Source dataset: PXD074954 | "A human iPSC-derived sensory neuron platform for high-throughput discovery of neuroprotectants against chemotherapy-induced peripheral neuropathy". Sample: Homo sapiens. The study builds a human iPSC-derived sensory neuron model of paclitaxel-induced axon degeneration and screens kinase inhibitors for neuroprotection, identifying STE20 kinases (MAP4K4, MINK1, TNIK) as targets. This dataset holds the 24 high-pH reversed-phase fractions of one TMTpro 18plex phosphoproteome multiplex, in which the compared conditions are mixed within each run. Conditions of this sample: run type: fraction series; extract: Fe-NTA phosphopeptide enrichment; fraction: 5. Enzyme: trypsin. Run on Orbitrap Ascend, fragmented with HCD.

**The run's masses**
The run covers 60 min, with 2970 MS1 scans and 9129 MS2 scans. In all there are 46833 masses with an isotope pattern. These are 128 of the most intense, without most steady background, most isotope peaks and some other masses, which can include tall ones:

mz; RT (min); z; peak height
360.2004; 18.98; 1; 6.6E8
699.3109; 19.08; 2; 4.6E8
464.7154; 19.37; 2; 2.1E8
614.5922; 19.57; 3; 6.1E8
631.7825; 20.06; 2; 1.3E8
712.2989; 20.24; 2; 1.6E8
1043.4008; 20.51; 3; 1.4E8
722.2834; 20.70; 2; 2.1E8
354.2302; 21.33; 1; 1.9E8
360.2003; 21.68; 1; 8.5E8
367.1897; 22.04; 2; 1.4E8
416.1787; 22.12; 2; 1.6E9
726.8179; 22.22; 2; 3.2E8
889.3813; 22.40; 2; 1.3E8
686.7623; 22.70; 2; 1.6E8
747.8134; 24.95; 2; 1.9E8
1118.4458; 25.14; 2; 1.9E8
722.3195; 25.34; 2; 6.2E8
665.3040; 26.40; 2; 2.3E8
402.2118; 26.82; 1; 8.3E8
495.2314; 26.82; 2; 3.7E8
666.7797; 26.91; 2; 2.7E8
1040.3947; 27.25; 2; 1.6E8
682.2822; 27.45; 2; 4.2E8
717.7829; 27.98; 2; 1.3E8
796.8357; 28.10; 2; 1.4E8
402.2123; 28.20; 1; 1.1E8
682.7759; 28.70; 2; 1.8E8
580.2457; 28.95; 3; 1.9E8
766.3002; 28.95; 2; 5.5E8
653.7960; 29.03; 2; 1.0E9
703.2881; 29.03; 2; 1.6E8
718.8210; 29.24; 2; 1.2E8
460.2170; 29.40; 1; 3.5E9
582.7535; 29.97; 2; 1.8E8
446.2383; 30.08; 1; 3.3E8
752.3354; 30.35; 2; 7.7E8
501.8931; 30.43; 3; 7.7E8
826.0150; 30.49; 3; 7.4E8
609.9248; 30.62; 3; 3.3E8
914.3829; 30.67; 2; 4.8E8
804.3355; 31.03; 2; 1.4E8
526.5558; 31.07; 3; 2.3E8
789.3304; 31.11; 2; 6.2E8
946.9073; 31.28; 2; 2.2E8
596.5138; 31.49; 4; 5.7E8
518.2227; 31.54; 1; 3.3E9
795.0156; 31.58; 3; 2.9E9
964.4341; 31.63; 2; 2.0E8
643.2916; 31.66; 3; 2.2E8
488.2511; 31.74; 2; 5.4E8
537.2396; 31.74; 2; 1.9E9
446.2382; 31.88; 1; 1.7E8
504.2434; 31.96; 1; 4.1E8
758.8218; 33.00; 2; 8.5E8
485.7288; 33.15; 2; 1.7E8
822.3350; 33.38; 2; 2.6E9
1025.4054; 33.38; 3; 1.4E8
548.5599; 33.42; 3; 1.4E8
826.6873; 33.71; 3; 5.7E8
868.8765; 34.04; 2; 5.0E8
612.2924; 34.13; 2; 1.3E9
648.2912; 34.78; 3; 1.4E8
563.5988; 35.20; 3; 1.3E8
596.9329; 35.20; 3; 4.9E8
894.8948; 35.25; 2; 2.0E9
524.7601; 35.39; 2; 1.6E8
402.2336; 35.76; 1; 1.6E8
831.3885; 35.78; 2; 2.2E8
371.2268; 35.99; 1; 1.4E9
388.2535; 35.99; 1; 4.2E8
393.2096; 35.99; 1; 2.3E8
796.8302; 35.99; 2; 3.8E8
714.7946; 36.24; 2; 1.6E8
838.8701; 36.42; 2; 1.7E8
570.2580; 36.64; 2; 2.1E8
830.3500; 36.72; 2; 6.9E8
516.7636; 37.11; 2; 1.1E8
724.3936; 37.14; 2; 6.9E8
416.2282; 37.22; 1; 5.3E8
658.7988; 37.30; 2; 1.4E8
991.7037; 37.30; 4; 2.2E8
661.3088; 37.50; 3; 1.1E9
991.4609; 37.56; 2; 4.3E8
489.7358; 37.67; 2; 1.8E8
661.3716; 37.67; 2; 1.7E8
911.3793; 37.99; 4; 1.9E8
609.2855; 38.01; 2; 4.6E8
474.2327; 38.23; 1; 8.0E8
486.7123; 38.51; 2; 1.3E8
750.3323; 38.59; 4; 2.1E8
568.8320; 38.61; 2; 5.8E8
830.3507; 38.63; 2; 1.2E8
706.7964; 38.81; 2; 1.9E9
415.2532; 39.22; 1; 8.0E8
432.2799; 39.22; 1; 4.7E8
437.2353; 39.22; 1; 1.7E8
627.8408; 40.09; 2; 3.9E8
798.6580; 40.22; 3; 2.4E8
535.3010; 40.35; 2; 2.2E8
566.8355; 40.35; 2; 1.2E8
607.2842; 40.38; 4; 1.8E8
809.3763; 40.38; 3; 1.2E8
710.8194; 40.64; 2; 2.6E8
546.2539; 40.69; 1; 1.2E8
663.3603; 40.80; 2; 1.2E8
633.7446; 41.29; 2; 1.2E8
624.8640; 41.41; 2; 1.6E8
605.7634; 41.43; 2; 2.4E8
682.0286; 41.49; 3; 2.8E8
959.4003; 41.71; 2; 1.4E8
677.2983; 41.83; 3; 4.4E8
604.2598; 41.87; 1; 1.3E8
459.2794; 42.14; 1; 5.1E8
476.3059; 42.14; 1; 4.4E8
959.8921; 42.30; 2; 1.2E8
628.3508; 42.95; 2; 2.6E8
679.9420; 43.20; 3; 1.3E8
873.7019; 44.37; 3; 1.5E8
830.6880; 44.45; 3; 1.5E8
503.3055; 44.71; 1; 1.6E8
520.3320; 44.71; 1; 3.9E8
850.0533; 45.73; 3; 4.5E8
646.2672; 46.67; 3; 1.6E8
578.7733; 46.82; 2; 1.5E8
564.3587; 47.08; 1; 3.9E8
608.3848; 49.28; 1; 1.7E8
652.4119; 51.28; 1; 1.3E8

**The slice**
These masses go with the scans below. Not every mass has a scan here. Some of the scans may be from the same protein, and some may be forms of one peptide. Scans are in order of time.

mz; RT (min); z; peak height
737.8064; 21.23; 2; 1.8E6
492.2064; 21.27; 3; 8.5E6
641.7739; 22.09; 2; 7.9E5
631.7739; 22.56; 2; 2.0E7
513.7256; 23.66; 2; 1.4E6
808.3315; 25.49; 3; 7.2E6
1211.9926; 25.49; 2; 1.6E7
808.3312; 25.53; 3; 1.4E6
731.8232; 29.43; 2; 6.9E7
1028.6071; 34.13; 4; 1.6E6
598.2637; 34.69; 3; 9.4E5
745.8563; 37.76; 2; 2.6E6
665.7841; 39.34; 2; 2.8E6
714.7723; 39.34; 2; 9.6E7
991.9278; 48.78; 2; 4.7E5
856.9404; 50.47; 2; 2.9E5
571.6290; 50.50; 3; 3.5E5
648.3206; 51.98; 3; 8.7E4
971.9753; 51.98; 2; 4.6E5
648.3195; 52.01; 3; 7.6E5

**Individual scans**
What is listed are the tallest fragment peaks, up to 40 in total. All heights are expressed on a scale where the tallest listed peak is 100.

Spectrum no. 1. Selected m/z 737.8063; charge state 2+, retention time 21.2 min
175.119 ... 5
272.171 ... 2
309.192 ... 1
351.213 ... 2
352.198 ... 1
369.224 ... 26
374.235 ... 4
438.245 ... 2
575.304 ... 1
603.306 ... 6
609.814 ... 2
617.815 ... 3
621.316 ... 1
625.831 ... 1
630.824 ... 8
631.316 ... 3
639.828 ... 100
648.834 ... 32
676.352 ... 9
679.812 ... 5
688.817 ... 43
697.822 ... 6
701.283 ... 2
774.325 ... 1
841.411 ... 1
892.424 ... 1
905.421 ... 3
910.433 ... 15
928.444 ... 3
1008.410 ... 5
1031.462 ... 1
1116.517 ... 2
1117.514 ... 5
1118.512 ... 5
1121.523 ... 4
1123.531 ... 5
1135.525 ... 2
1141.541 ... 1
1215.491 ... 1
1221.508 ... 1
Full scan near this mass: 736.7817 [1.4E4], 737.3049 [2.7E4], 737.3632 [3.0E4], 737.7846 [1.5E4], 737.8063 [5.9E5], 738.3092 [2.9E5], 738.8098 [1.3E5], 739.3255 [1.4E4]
Fragment assignments:
688.817,prec-H3PO4²⁺
369.224,y3
676.352,y6-H3PO4
603.306,b4-H3PO4
175.119,y1
1008.410,b7-H3PO4
905.421,y9-H3PO4
351.213,y3-H2O
438.245,y4-H3PO4
701.283,b4
272.171,y2
352.198,y3-NH3
575.304,y5-H3PO4
841.411,b6-H3PO4
774.325,y6
Shortlist:
1. [+304.2071]-S[+79.9663]GGDTHS[+79.9663]PPR (almost certain)
From: SLIT-ROBO Rho GTPase-activating protein 3 (SRGAP3, O43295)

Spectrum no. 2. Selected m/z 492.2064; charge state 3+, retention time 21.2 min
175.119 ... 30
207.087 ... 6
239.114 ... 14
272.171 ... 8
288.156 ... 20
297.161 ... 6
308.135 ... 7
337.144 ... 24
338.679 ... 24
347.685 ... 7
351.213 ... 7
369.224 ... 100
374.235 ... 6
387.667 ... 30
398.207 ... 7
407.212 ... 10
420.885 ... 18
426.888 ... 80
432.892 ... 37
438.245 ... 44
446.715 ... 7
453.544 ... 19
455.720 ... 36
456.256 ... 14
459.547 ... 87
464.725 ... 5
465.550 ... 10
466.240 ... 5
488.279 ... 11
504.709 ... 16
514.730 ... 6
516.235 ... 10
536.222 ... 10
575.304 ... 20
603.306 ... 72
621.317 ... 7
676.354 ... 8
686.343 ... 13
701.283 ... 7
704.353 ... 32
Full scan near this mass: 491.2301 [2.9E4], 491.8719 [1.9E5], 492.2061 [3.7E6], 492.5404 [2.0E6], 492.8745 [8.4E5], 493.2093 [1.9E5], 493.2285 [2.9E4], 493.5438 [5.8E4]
The same neutral mass as scan 1, at another charge and at about the same time. Shared peaks include scan 1's b4, y1, y2 and y3.
Fragment assignments:
369.224,y3
459.547,prec-H3PO4³⁺
603.306,b4-H3PO4
438.245,y4-H3PO4
704.353,b5-H3PO4
175.119,y1
387.667,y6²⁺
338.679,y6-H3PO4²⁺
337.144,y5²⁺
575.304,y5-H3PO4
288.156,y5-H3PO4²⁺
504.709,b7-H3PO4²⁺
239.114,internal TH
488.279,b3-H3PO4
536.222,y4
676.354,y6-H3PO4
272.171,y2
701.283,b4
351.213,y3-H2O
Shortlist:
1. [+304.2071]-S[+79.9663]GGDTHS[+79.9663]PPR (almost certain)
From: SLIT-ROBO Rho GTPase-activating protein 3 (SRGAP3, O43295)

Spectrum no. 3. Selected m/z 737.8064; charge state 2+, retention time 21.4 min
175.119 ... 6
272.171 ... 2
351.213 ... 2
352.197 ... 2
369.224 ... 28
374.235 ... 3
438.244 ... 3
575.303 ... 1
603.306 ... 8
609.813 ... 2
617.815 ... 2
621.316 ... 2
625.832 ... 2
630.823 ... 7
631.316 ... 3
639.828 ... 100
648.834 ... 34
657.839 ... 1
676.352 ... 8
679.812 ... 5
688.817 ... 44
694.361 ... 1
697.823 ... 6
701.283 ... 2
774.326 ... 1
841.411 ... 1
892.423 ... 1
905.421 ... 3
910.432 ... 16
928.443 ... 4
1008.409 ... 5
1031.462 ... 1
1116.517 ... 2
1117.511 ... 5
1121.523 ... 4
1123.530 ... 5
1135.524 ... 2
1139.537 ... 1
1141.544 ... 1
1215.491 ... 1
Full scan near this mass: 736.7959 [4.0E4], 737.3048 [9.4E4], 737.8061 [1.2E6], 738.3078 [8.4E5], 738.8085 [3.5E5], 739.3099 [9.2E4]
The same precursor as scan 1 and at about the same time. Recurring here: that scan's b4, y1, y2, y3 and y6.
Fragment assignments:
688.817,prec-H3PO4²⁺
369.224,y3
676.352,y6-H3PO4
603.306,b4-H3PO4
175.119,y1
1008.409,b7-H3PO4
905.421,y9-H3PO4
438.244,y4-H3PO4
351.213,y3-H2O
352.197,y3-NH3
272.171,y2
701.283,b4
575.303,y5-H3PO4
774.326,y6
841.411,b6-H3PO4
Shortlist:
1. [+304.2071]-S[+79.9663]GGDTHS[+79.9663]PPR (almost certain)
From: SLIT-ROBO Rho GTPase-activating protein 3 (SRGAP3, O43295)

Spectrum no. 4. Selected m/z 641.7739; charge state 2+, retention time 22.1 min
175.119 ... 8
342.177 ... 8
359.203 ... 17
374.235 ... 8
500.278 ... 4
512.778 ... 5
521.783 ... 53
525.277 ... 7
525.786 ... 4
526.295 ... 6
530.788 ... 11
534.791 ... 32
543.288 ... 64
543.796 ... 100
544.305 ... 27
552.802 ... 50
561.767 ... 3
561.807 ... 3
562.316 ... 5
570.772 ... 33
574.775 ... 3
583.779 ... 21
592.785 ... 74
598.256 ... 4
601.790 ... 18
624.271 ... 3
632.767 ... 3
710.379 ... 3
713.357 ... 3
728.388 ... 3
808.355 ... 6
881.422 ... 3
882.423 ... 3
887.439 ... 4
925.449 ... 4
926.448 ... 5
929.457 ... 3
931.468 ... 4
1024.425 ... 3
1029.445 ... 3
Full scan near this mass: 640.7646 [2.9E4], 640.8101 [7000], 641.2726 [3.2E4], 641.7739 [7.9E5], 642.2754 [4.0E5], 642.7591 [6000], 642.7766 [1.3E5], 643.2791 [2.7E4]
Fragment assignments:
592.785,prec-H3PO4²⁺
543.288,y5
359.203,y3
342.177,y3-NH3
175.119,y1
525.277,y5-H2O
713.357,y7-H3PO4
632.767,prec-H2O²⁺
Shortlist:
1. [+304.2071]-S[+79.9663]TS[+79.9663]PSPSR (about even)
2. [+304.2071]-S[+79.9663]TSPS[+79.9663]PSR (less likely)
From: U2 snRNP-associated SURP motif-containing protein (U2SURP, O15042) (or a close relative)

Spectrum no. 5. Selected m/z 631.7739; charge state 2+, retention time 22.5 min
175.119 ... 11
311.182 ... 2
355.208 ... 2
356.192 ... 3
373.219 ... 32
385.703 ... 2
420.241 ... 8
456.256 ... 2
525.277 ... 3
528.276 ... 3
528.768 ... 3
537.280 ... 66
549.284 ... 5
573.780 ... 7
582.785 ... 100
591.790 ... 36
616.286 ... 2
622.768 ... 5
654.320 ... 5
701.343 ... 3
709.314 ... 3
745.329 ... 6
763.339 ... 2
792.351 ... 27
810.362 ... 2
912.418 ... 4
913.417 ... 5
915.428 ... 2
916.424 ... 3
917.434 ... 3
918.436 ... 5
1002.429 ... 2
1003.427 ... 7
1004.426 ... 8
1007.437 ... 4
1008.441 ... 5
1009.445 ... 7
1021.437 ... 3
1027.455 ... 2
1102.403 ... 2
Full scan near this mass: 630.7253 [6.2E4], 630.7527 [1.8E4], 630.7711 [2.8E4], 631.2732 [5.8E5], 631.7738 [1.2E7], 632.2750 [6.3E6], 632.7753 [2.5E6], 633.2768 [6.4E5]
Fragment assignments:
582.785,prec-H3PO4²⁺
373.219,y3
792.351,b4-H3PO4
175.119,y1
420.241,b1
745.329,y6-H3PO4
549.284,b2
622.768,prec-H2O²⁺
356.192,y3-NH3
709.314,b3
355.208,y3-H2O
456.256,y4-H3PO4
616.286,y5-H3PO4
Shortlist:
1. [+304.2071]-DEC[+57.0215]T[+79.9663]PTR (almost certain)
From: U2 snRNP-associated SURP motif-containing protein (U2SURP, O15042)

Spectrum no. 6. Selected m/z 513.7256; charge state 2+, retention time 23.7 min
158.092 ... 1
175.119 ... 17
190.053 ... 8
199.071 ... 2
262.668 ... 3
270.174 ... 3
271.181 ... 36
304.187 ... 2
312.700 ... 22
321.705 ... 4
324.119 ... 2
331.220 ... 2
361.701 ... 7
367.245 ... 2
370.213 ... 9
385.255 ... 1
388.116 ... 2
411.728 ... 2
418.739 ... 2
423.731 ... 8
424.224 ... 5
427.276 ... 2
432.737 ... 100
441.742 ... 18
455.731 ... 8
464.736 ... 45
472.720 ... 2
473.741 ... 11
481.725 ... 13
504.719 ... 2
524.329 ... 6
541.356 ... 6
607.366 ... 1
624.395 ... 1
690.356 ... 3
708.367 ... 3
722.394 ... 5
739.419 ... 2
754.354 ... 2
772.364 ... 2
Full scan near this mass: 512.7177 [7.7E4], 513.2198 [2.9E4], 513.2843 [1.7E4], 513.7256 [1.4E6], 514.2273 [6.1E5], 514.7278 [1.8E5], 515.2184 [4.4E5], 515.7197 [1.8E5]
Fragment assignments:
464.736,prec-H3PO4²⁺
271.181,y4²⁺
312.700,y5-H3PO4²⁺
175.119,y1
481.725,prec-CH4SO²⁺
370.213,y6-H3PO4²⁺
190.053,b1
524.329,y4-NH3
541.356,y4
262.668,y4-NH3²⁺
739.419,y6-H3PO4
388.116,b3-H3PO4
427.276,y3-NH3
504.719,prec-H2O²⁺
754.354,b6-H3PO4
367.245,internal PLR
331.220,y2
624.395,y5-H3PO4
158.092,y1-NH3
Shortlist:
1. [+42.0106]-M[+15.9949]DT[+79.9663]PLRR (almost certain)
From: Coiled-coil domain-containing protein 86 (CCDC86, Q9H6F5)

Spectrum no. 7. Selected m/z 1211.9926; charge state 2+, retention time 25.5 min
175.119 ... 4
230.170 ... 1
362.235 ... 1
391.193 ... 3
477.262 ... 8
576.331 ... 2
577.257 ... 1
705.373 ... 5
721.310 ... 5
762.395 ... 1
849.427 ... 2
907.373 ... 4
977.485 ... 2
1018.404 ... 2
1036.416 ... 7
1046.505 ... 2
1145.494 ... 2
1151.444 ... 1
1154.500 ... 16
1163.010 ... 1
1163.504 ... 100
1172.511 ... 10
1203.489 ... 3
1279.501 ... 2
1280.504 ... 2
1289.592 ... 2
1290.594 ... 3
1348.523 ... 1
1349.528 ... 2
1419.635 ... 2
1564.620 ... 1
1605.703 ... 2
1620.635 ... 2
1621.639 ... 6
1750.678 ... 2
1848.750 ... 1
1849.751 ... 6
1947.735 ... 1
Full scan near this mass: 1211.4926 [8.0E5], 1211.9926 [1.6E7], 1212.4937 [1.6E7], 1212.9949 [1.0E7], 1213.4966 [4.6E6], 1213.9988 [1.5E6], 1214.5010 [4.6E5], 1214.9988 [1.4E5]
Fragment assignments:
477.262,b2
1036.416,y10
705.373,b4
721.310,y7
907.373,y9
175.119,y1
1203.489,prec-NH3²⁺
1290.594,b10-H3PO4 iso1
391.193,y3
1289.592,b10-H3PO4
576.331,b3
1620.635,y16-H3PO4
1018.404,y10-H2O
1046.505,b8-H3PO4
1280.504,y12 iso1
1279.501,y12
1349.528,y13-H3PO4 iso1
977.485,b7
849.427,b6
762.395,b5
1151.444,y11
577.257,y5
1348.523,y13-H3PO4
1848.750,y18-H3PO4
1163.010,prec-H3PO4²⁺
362.235,b1
Shortlist:
1. [+304.2071]-GDVEGSQS[+79.9663]QDEGEGSGESER (almost certain)
From: Structural maintenance of chromosomes protein 3 (SMC3, Q9UQE7)

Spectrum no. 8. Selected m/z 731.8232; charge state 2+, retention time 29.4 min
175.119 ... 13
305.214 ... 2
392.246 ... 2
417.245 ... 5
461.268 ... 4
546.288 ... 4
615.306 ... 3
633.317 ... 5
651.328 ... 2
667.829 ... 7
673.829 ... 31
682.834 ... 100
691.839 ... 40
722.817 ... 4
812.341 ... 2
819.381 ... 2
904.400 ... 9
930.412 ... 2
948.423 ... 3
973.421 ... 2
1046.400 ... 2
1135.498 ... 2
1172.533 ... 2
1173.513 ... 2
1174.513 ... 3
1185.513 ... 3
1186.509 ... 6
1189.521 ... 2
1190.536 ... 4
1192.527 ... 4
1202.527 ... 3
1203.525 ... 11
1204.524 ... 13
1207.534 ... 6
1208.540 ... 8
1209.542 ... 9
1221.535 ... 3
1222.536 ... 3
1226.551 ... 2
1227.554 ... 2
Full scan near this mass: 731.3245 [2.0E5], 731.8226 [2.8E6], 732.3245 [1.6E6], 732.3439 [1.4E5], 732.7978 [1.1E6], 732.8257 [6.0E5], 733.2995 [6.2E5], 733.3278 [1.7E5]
Fragment assignments:
682.834,prec-H3PO4²⁺
175.119,y1
904.400,y8
417.245,y3
633.317,b4-H3PO4
461.268,b2-H3PO4
546.288,y4
722.817,prec-H2O²⁺
948.423,b7-H3PO4
1046.400,b7
973.421,y9-H3PO4
392.246,b1
819.381,b6-H3PO4
305.214,cleaved tag
Shortlist:
1. [+304.2071]-SS[+79.9663]GDGEELER (almost certain)
From: UDP-sugar transporter protein SLC35A5 (SLC35A5, Q9BS91)

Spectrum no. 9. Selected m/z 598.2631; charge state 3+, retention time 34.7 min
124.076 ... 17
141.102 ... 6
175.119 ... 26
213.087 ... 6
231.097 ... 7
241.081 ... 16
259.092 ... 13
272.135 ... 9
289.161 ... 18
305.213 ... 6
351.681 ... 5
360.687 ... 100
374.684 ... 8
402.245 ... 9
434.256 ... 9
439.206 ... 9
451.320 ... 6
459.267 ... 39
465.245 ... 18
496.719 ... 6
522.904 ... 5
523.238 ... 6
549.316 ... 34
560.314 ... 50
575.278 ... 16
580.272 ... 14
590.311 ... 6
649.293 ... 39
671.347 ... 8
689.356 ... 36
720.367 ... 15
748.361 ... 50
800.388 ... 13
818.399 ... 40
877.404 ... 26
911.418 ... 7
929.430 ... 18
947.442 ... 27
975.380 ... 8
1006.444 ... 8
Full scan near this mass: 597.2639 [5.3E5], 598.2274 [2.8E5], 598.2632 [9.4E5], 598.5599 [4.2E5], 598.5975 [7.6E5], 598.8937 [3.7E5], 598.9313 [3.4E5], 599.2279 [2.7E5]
Fragment assignments:
560.314,y5
748.361,b4-H3PO4
818.399,y7
459.267,y4
649.293,b3-H3PO4
689.356,y6
947.442,y8
877.404,b5-H3PO4
175.119,y1
289.161,y2
465.245,b1
929.430,y8-H2O
241.081,internal EE-H2O
580.272,b2
259.092,internal EE
800.388,y7-H2O
272.135,y2-NH3
402.245,y3
975.380,b5
1006.444,b6-H3PO4
671.347,y6-H2O
231.097,internal ET
213.087,internal ET-H2O
305.213,cleaved tag
Shortlist:
1. [+304.2071]-C[+57.0215]DS[+79.9663]VEEETGINR (almost certain)
From: 3-hydroxy-3-methylglutaryl-coenzyme A reductase (HMGCR, P04035)

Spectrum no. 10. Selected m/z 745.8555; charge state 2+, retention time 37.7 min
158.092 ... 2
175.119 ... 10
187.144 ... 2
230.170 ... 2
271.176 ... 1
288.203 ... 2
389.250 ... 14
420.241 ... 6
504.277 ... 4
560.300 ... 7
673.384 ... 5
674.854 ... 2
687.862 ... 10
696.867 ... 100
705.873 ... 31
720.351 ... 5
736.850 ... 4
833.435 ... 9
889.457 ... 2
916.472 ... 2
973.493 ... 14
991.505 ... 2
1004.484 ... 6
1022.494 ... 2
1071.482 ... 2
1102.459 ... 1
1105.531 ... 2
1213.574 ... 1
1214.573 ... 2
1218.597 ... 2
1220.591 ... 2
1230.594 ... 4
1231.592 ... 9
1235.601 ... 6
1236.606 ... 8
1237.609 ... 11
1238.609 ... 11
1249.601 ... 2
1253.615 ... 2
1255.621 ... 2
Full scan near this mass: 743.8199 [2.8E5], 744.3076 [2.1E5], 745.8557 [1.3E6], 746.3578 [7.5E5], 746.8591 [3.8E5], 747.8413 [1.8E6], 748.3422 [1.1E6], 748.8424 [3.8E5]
Fragment assignments:
696.867,prec-H3PO4²⁺
973.493,y9-H3PO4
389.250,y3
175.119,y1
833.435,y7
560.300,b3-H3PO4
420.241,b1
1004.484,b7-H3PO4
720.351,y6
673.384,b4-H3PO4
504.277,y4
736.850,prec-H2O²⁺
889.457,b6-H3PO4
916.472,y8-H3PO4
1105.531,b8-H3PO4
158.092,y1-NH3
288.203,y2
1102.459,b7
271.176,y2-NH3
Shortlist:
1. [+304.2071]-DGT[+79.9663]ISEDTIR (almost certain)
From: Tumor susceptibility gene 101 protein (TSG101, Q99816)

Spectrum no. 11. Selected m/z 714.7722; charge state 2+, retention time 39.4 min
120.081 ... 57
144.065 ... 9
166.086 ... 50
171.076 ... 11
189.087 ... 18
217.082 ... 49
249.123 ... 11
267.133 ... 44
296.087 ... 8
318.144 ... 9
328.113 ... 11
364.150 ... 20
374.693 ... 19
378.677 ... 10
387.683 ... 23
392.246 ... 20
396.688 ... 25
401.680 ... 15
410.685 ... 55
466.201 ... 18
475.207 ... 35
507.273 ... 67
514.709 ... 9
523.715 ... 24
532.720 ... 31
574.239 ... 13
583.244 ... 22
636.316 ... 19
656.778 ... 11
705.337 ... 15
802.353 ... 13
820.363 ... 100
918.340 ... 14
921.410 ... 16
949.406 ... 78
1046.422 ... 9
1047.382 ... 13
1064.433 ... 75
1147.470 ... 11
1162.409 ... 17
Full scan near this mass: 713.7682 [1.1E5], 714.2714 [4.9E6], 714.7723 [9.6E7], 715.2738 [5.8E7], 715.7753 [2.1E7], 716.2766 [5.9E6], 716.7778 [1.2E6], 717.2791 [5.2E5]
Fragment assignments:
820.363,b5-H3PO4
949.406,b6-H3PO4
1064.433,b7-H3PO4
507.273,b2
120.081,immonium F
166.086,y1
217.082,internal DT
267.133,y2
392.246,b1
364.150,y3-H2O
636.316,b3
189.087,internal DT-CO
1162.409,b7
705.337,b4-H3PO4
918.340,b5
1047.382,b6
249.123,y2-H2O
Shortlist:
1. [+304.2071]-SDES[+79.9663]DEDTF (almost certain)
From: UDP-sugar transporter protein SLC35A5 (SLC35A5, Q9BS91)

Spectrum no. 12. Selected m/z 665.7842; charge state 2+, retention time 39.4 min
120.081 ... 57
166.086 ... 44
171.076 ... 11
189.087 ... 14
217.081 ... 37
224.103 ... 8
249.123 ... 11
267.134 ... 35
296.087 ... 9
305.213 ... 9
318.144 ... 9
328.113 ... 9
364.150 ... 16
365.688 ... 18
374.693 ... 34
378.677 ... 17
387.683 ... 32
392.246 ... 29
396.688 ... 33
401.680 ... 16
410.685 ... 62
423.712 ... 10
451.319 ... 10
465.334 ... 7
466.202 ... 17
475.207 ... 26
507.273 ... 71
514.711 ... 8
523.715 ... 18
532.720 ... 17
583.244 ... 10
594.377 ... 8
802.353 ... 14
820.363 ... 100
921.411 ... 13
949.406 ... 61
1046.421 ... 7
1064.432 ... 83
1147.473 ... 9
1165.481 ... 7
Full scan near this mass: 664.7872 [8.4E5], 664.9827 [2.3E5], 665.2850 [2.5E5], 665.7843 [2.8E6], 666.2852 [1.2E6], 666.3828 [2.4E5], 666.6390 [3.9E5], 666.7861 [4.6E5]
Relative to scan 11, this peptide measures about 97.98 Da lighter. Shared peaks include scan 11's b1, b2, y1 and y2. Moved by the same mass: scan 11's b5 to 820.363, b6 to 949.406, b7 to 1064.432.
Fragment assignments:
820.363,b5
1064.432,b7
507.273,b2
949.406,b6
120.081,immonium F
166.086,y1
217.081,internal DT
267.134,y2
392.246,b1
364.150,y3-H2O
189.087,internal DT-CO
802.353,b5-H2O
921.411,a6
249.123,y2-H2O
1147.473,b8-H2O
305.213,cleaved tag
1165.481,b8
1046.421,b7-H2O
Shortlist:
1. [+304.2071]-SDES[-18.0106]DEDTF (more likely than not)
2. [+304.2071]-SDE[-18.0106]SDEDTF (less likely)
From: UDP-sugar transporter protein SLC35A5 (SLC35A5, Q9BS91)

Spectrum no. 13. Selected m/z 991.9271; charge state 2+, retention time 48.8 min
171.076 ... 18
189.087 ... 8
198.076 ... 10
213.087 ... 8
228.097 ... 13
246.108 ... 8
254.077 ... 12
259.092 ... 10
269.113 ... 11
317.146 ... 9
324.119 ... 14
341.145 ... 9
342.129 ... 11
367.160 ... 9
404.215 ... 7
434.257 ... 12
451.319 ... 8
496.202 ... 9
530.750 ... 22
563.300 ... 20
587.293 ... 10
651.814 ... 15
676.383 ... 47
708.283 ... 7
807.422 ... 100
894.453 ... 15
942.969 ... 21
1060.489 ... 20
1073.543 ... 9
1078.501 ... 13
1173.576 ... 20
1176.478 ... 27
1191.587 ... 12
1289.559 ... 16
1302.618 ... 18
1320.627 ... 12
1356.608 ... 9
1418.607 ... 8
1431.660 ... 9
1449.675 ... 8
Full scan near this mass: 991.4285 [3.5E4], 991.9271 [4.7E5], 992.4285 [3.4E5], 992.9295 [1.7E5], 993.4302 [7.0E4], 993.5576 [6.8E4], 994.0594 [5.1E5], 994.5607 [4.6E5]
Fragment assignments:
807.422,b4
676.383,b3
1176.478,b7
563.300,b2
1289.559,b8
894.453,b5
1078.501,b7-H3PO4
434.257,b1
1191.587,b8-H3PO4
1320.627,b9-H3PO4
259.092,internal EE
317.146,y4-H2O
189.087,y2-H2O
1449.675,b10-H3PO4
246.108,y3-H2O
1418.607,b9
Shortlist:
1. [+304.2071]-EELMSS[+79.9663]DLEETAGST (highly likely)
From: Nucleolar protein 56 (NOP56, O00567)

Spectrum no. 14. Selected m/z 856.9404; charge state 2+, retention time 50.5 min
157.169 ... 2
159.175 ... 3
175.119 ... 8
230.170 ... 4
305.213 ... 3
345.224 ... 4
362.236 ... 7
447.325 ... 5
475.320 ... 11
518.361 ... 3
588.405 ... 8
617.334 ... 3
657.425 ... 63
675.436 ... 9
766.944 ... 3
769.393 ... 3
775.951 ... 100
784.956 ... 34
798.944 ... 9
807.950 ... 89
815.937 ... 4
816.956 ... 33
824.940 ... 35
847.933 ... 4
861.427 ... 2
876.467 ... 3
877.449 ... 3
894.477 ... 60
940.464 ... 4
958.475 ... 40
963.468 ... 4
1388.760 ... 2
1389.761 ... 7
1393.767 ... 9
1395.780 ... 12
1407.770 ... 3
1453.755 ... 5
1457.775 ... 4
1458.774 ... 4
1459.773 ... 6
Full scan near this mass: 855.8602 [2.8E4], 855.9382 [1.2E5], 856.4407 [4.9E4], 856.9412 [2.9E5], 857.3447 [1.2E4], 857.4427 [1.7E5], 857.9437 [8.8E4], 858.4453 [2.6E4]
Fragment assignments:
807.950,prec-H3PO4²⁺
657.425,b4-H3PO4
894.477,y9-CH4SO
958.475,y9
824.940,prec-CH4SO²⁺
475.320,b2
175.119,y1
588.405,b3
362.236,b1
447.325,a2
847.933,prec-H2O²⁺
345.224,y3
940.464,y9-H2O
617.334,y6
305.213,cleaved tag
861.427,y8
Shortlist:
1. [+304.2071]-GLLS[+79.9663]PPM[+15.9949]GQSGLR (almost certain)
From: B-cell CLL/lymphoma 9-like protein (BCL9L, Q86UU0)

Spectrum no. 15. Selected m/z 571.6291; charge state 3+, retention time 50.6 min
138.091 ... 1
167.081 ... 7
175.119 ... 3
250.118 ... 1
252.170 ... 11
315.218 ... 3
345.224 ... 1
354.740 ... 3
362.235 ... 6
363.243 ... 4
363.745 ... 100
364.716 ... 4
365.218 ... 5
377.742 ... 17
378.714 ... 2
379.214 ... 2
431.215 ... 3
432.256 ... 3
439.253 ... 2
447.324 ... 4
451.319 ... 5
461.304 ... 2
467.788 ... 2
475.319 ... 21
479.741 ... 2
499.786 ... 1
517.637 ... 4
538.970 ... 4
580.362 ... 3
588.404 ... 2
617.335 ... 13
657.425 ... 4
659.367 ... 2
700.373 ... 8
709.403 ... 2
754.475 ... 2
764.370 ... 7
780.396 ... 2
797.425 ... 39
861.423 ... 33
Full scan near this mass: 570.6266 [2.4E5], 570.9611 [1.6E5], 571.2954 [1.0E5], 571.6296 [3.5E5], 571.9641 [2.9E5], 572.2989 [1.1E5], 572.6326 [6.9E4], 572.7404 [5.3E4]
The same neutral mass as scan 14, at another charge and at about the same time. The peaks in common include scan 14's b1, b2, b3, y1, y3, y6 and y8.
Fragment assignments:
797.425,y8-CH4SO
861.423,y8
475.319,b2
617.335,y6
700.373,y7-CH4SO
764.370,y7
362.235,b1
447.324,a2
538.970,prec-H3PO4³⁺
657.425,b4-H3PO4
432.256,y4
431.215,y8²⁺
175.119,y1
479.741,y9²⁺
588.404,b3
754.475,b5-H3PO4
345.224,y3
Shortlist:
1. [+304.2071]-GLLS[+79.9663]PPM[+15.9949]GQSGLR (almost certain)
From: B-cell CLL/lymphoma 9-like protein (BCL9L, Q86UU0)

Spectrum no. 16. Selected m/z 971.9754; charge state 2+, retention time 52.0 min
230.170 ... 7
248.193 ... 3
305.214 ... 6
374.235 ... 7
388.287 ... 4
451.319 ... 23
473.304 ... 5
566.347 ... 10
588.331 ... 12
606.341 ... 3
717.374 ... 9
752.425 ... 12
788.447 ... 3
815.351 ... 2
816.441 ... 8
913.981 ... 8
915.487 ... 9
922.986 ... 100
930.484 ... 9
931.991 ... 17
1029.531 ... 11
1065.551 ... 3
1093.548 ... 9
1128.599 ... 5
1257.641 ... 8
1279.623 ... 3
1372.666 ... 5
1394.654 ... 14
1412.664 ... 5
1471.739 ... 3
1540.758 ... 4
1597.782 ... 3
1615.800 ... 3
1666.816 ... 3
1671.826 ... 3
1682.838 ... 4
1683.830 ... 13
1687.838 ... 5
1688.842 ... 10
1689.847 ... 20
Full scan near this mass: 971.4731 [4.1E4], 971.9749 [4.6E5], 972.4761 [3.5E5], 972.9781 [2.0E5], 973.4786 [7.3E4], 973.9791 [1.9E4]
Fragment assignments:
922.986,prec-H3PO4²⁺
451.319,y1
1394.654,b9-H3PO4
752.425,y3
588.331,b3-H3PO4
1029.531,y5
566.347,y2
930.484,b6-H3PO4
717.374,b4-H3PO4
915.487,y4
1093.548,b7-H3PO4
1257.641,y7
816.441,b5-H3PO4
305.214,cleaved tag
1128.599,y6
473.304,b2-H3PO4
1372.666,y8
1471.739,y9
1279.623,b8-H3PO4
815.351,b4
Shortlist:
1. [+304.2071]-S[+79.9663]VDEVNYWDK[+304.2071] (almost certain)
From: 2-oxoisovalerate dehydrogenase subunit alpha, mitochondrial (BCKDHA, P12694)

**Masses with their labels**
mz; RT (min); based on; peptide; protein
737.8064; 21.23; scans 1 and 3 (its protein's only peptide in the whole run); [+304.2071]-S[+79.9663]GGDTHS[+79.9663]PPR; SRGAP3 (rests on one peptide)
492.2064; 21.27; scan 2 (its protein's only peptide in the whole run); [+304.2071]-S[+79.9663]GGDTHS[+79.9663]PPR; SRGAP3 (rests on one peptide)
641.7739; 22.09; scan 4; [+304.2071]-S[+79.9663]TS[+79.9663]PSPSR (site uncertain); U2SURP (or a close relative)
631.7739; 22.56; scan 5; [+304.2071]-DEC[+57.0215]T[+79.9663]PTR; U2SURP
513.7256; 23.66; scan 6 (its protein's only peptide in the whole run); [+42.0106]-M[+15.9949]DT[+79.9663]PLRR; CCDC86 (rests on one peptide)
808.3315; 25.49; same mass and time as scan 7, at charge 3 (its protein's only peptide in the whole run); [+304.2071]-GDVEGSQS[+79.9663]QDEGEGSGESER; SMC3 (rests on one peptide)
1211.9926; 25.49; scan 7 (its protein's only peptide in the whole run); [+304.2071]-GDVEGSQS[+79.9663]QDEGEGSGESER; SMC3 (rests on one peptide)
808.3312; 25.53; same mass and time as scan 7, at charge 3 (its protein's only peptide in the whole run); [+304.2071]-GDVEGSQS[+79.9663]QDEGEGSGESER; SMC3 (rests on one peptide)
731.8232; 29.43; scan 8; [+304.2071]-SS[+79.9663]GDGEELER; SLC35A5
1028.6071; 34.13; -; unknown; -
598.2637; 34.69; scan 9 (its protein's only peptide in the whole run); [+304.2071]-C[+57.0215]DS[+79.9663]VEEETGINR; HMGCR (rests on one peptide)
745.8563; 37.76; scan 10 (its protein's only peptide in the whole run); [+304.2071]-DGT[+79.9663]ISEDTIR; TSG101 (rests on one peptide)
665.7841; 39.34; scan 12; [+304.2071]-SDES[-18.0106]DEDTF (site uncertain); SLC35A5
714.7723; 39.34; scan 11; [+304.2071]-SDES[+79.9663]DEDTF; SLC35A5
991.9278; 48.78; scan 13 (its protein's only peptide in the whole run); [+304.2071]-EELMSS[+79.9663]DLEETAGST; NOP56 (rests on one peptide)
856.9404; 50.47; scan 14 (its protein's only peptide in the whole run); [+304.2071]-GLLS[+79.9663]PPM[+15.9949]GQSGLR; BCL9L (rests on one peptide)
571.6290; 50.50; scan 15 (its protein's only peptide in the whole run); [+304.2071]-GLLS[+79.9663]PPM[+15.9949]GQSGLR; BCL9L (rests on one peptide)
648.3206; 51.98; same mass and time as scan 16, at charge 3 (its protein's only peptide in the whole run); [+304.2071]-S[+79.9663]VDEVNYWDK[+304.2071]; BCKDHA (rests on one peptide)
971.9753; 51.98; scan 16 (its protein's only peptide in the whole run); [+304.2071]-S[+79.9663]VDEVNYWDK[+304.2071]; BCKDHA (rests on one peptide)
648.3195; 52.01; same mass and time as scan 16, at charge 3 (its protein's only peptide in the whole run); [+304.2071]-S[+79.9663]VDEVNYWDK[+304.2071]; BCKDHA (rests on one peptide)

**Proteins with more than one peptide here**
- Scans 4 and 5: 2 peptides of U2 snRNP-associated SURP motif-containing protein (U2SURP, O15042). These scans cover residues 916-922 and 930-937 of its 1029 residues. 1 of the peptides could also come from a close relative.
- Scans 8, 11 and 12: 2 peptides of UDP-sugar transporter protein SLC35A5 (SLC35A5, Q9BS91). These scans cover residues 401-410 and 416-424 of its 424 residues.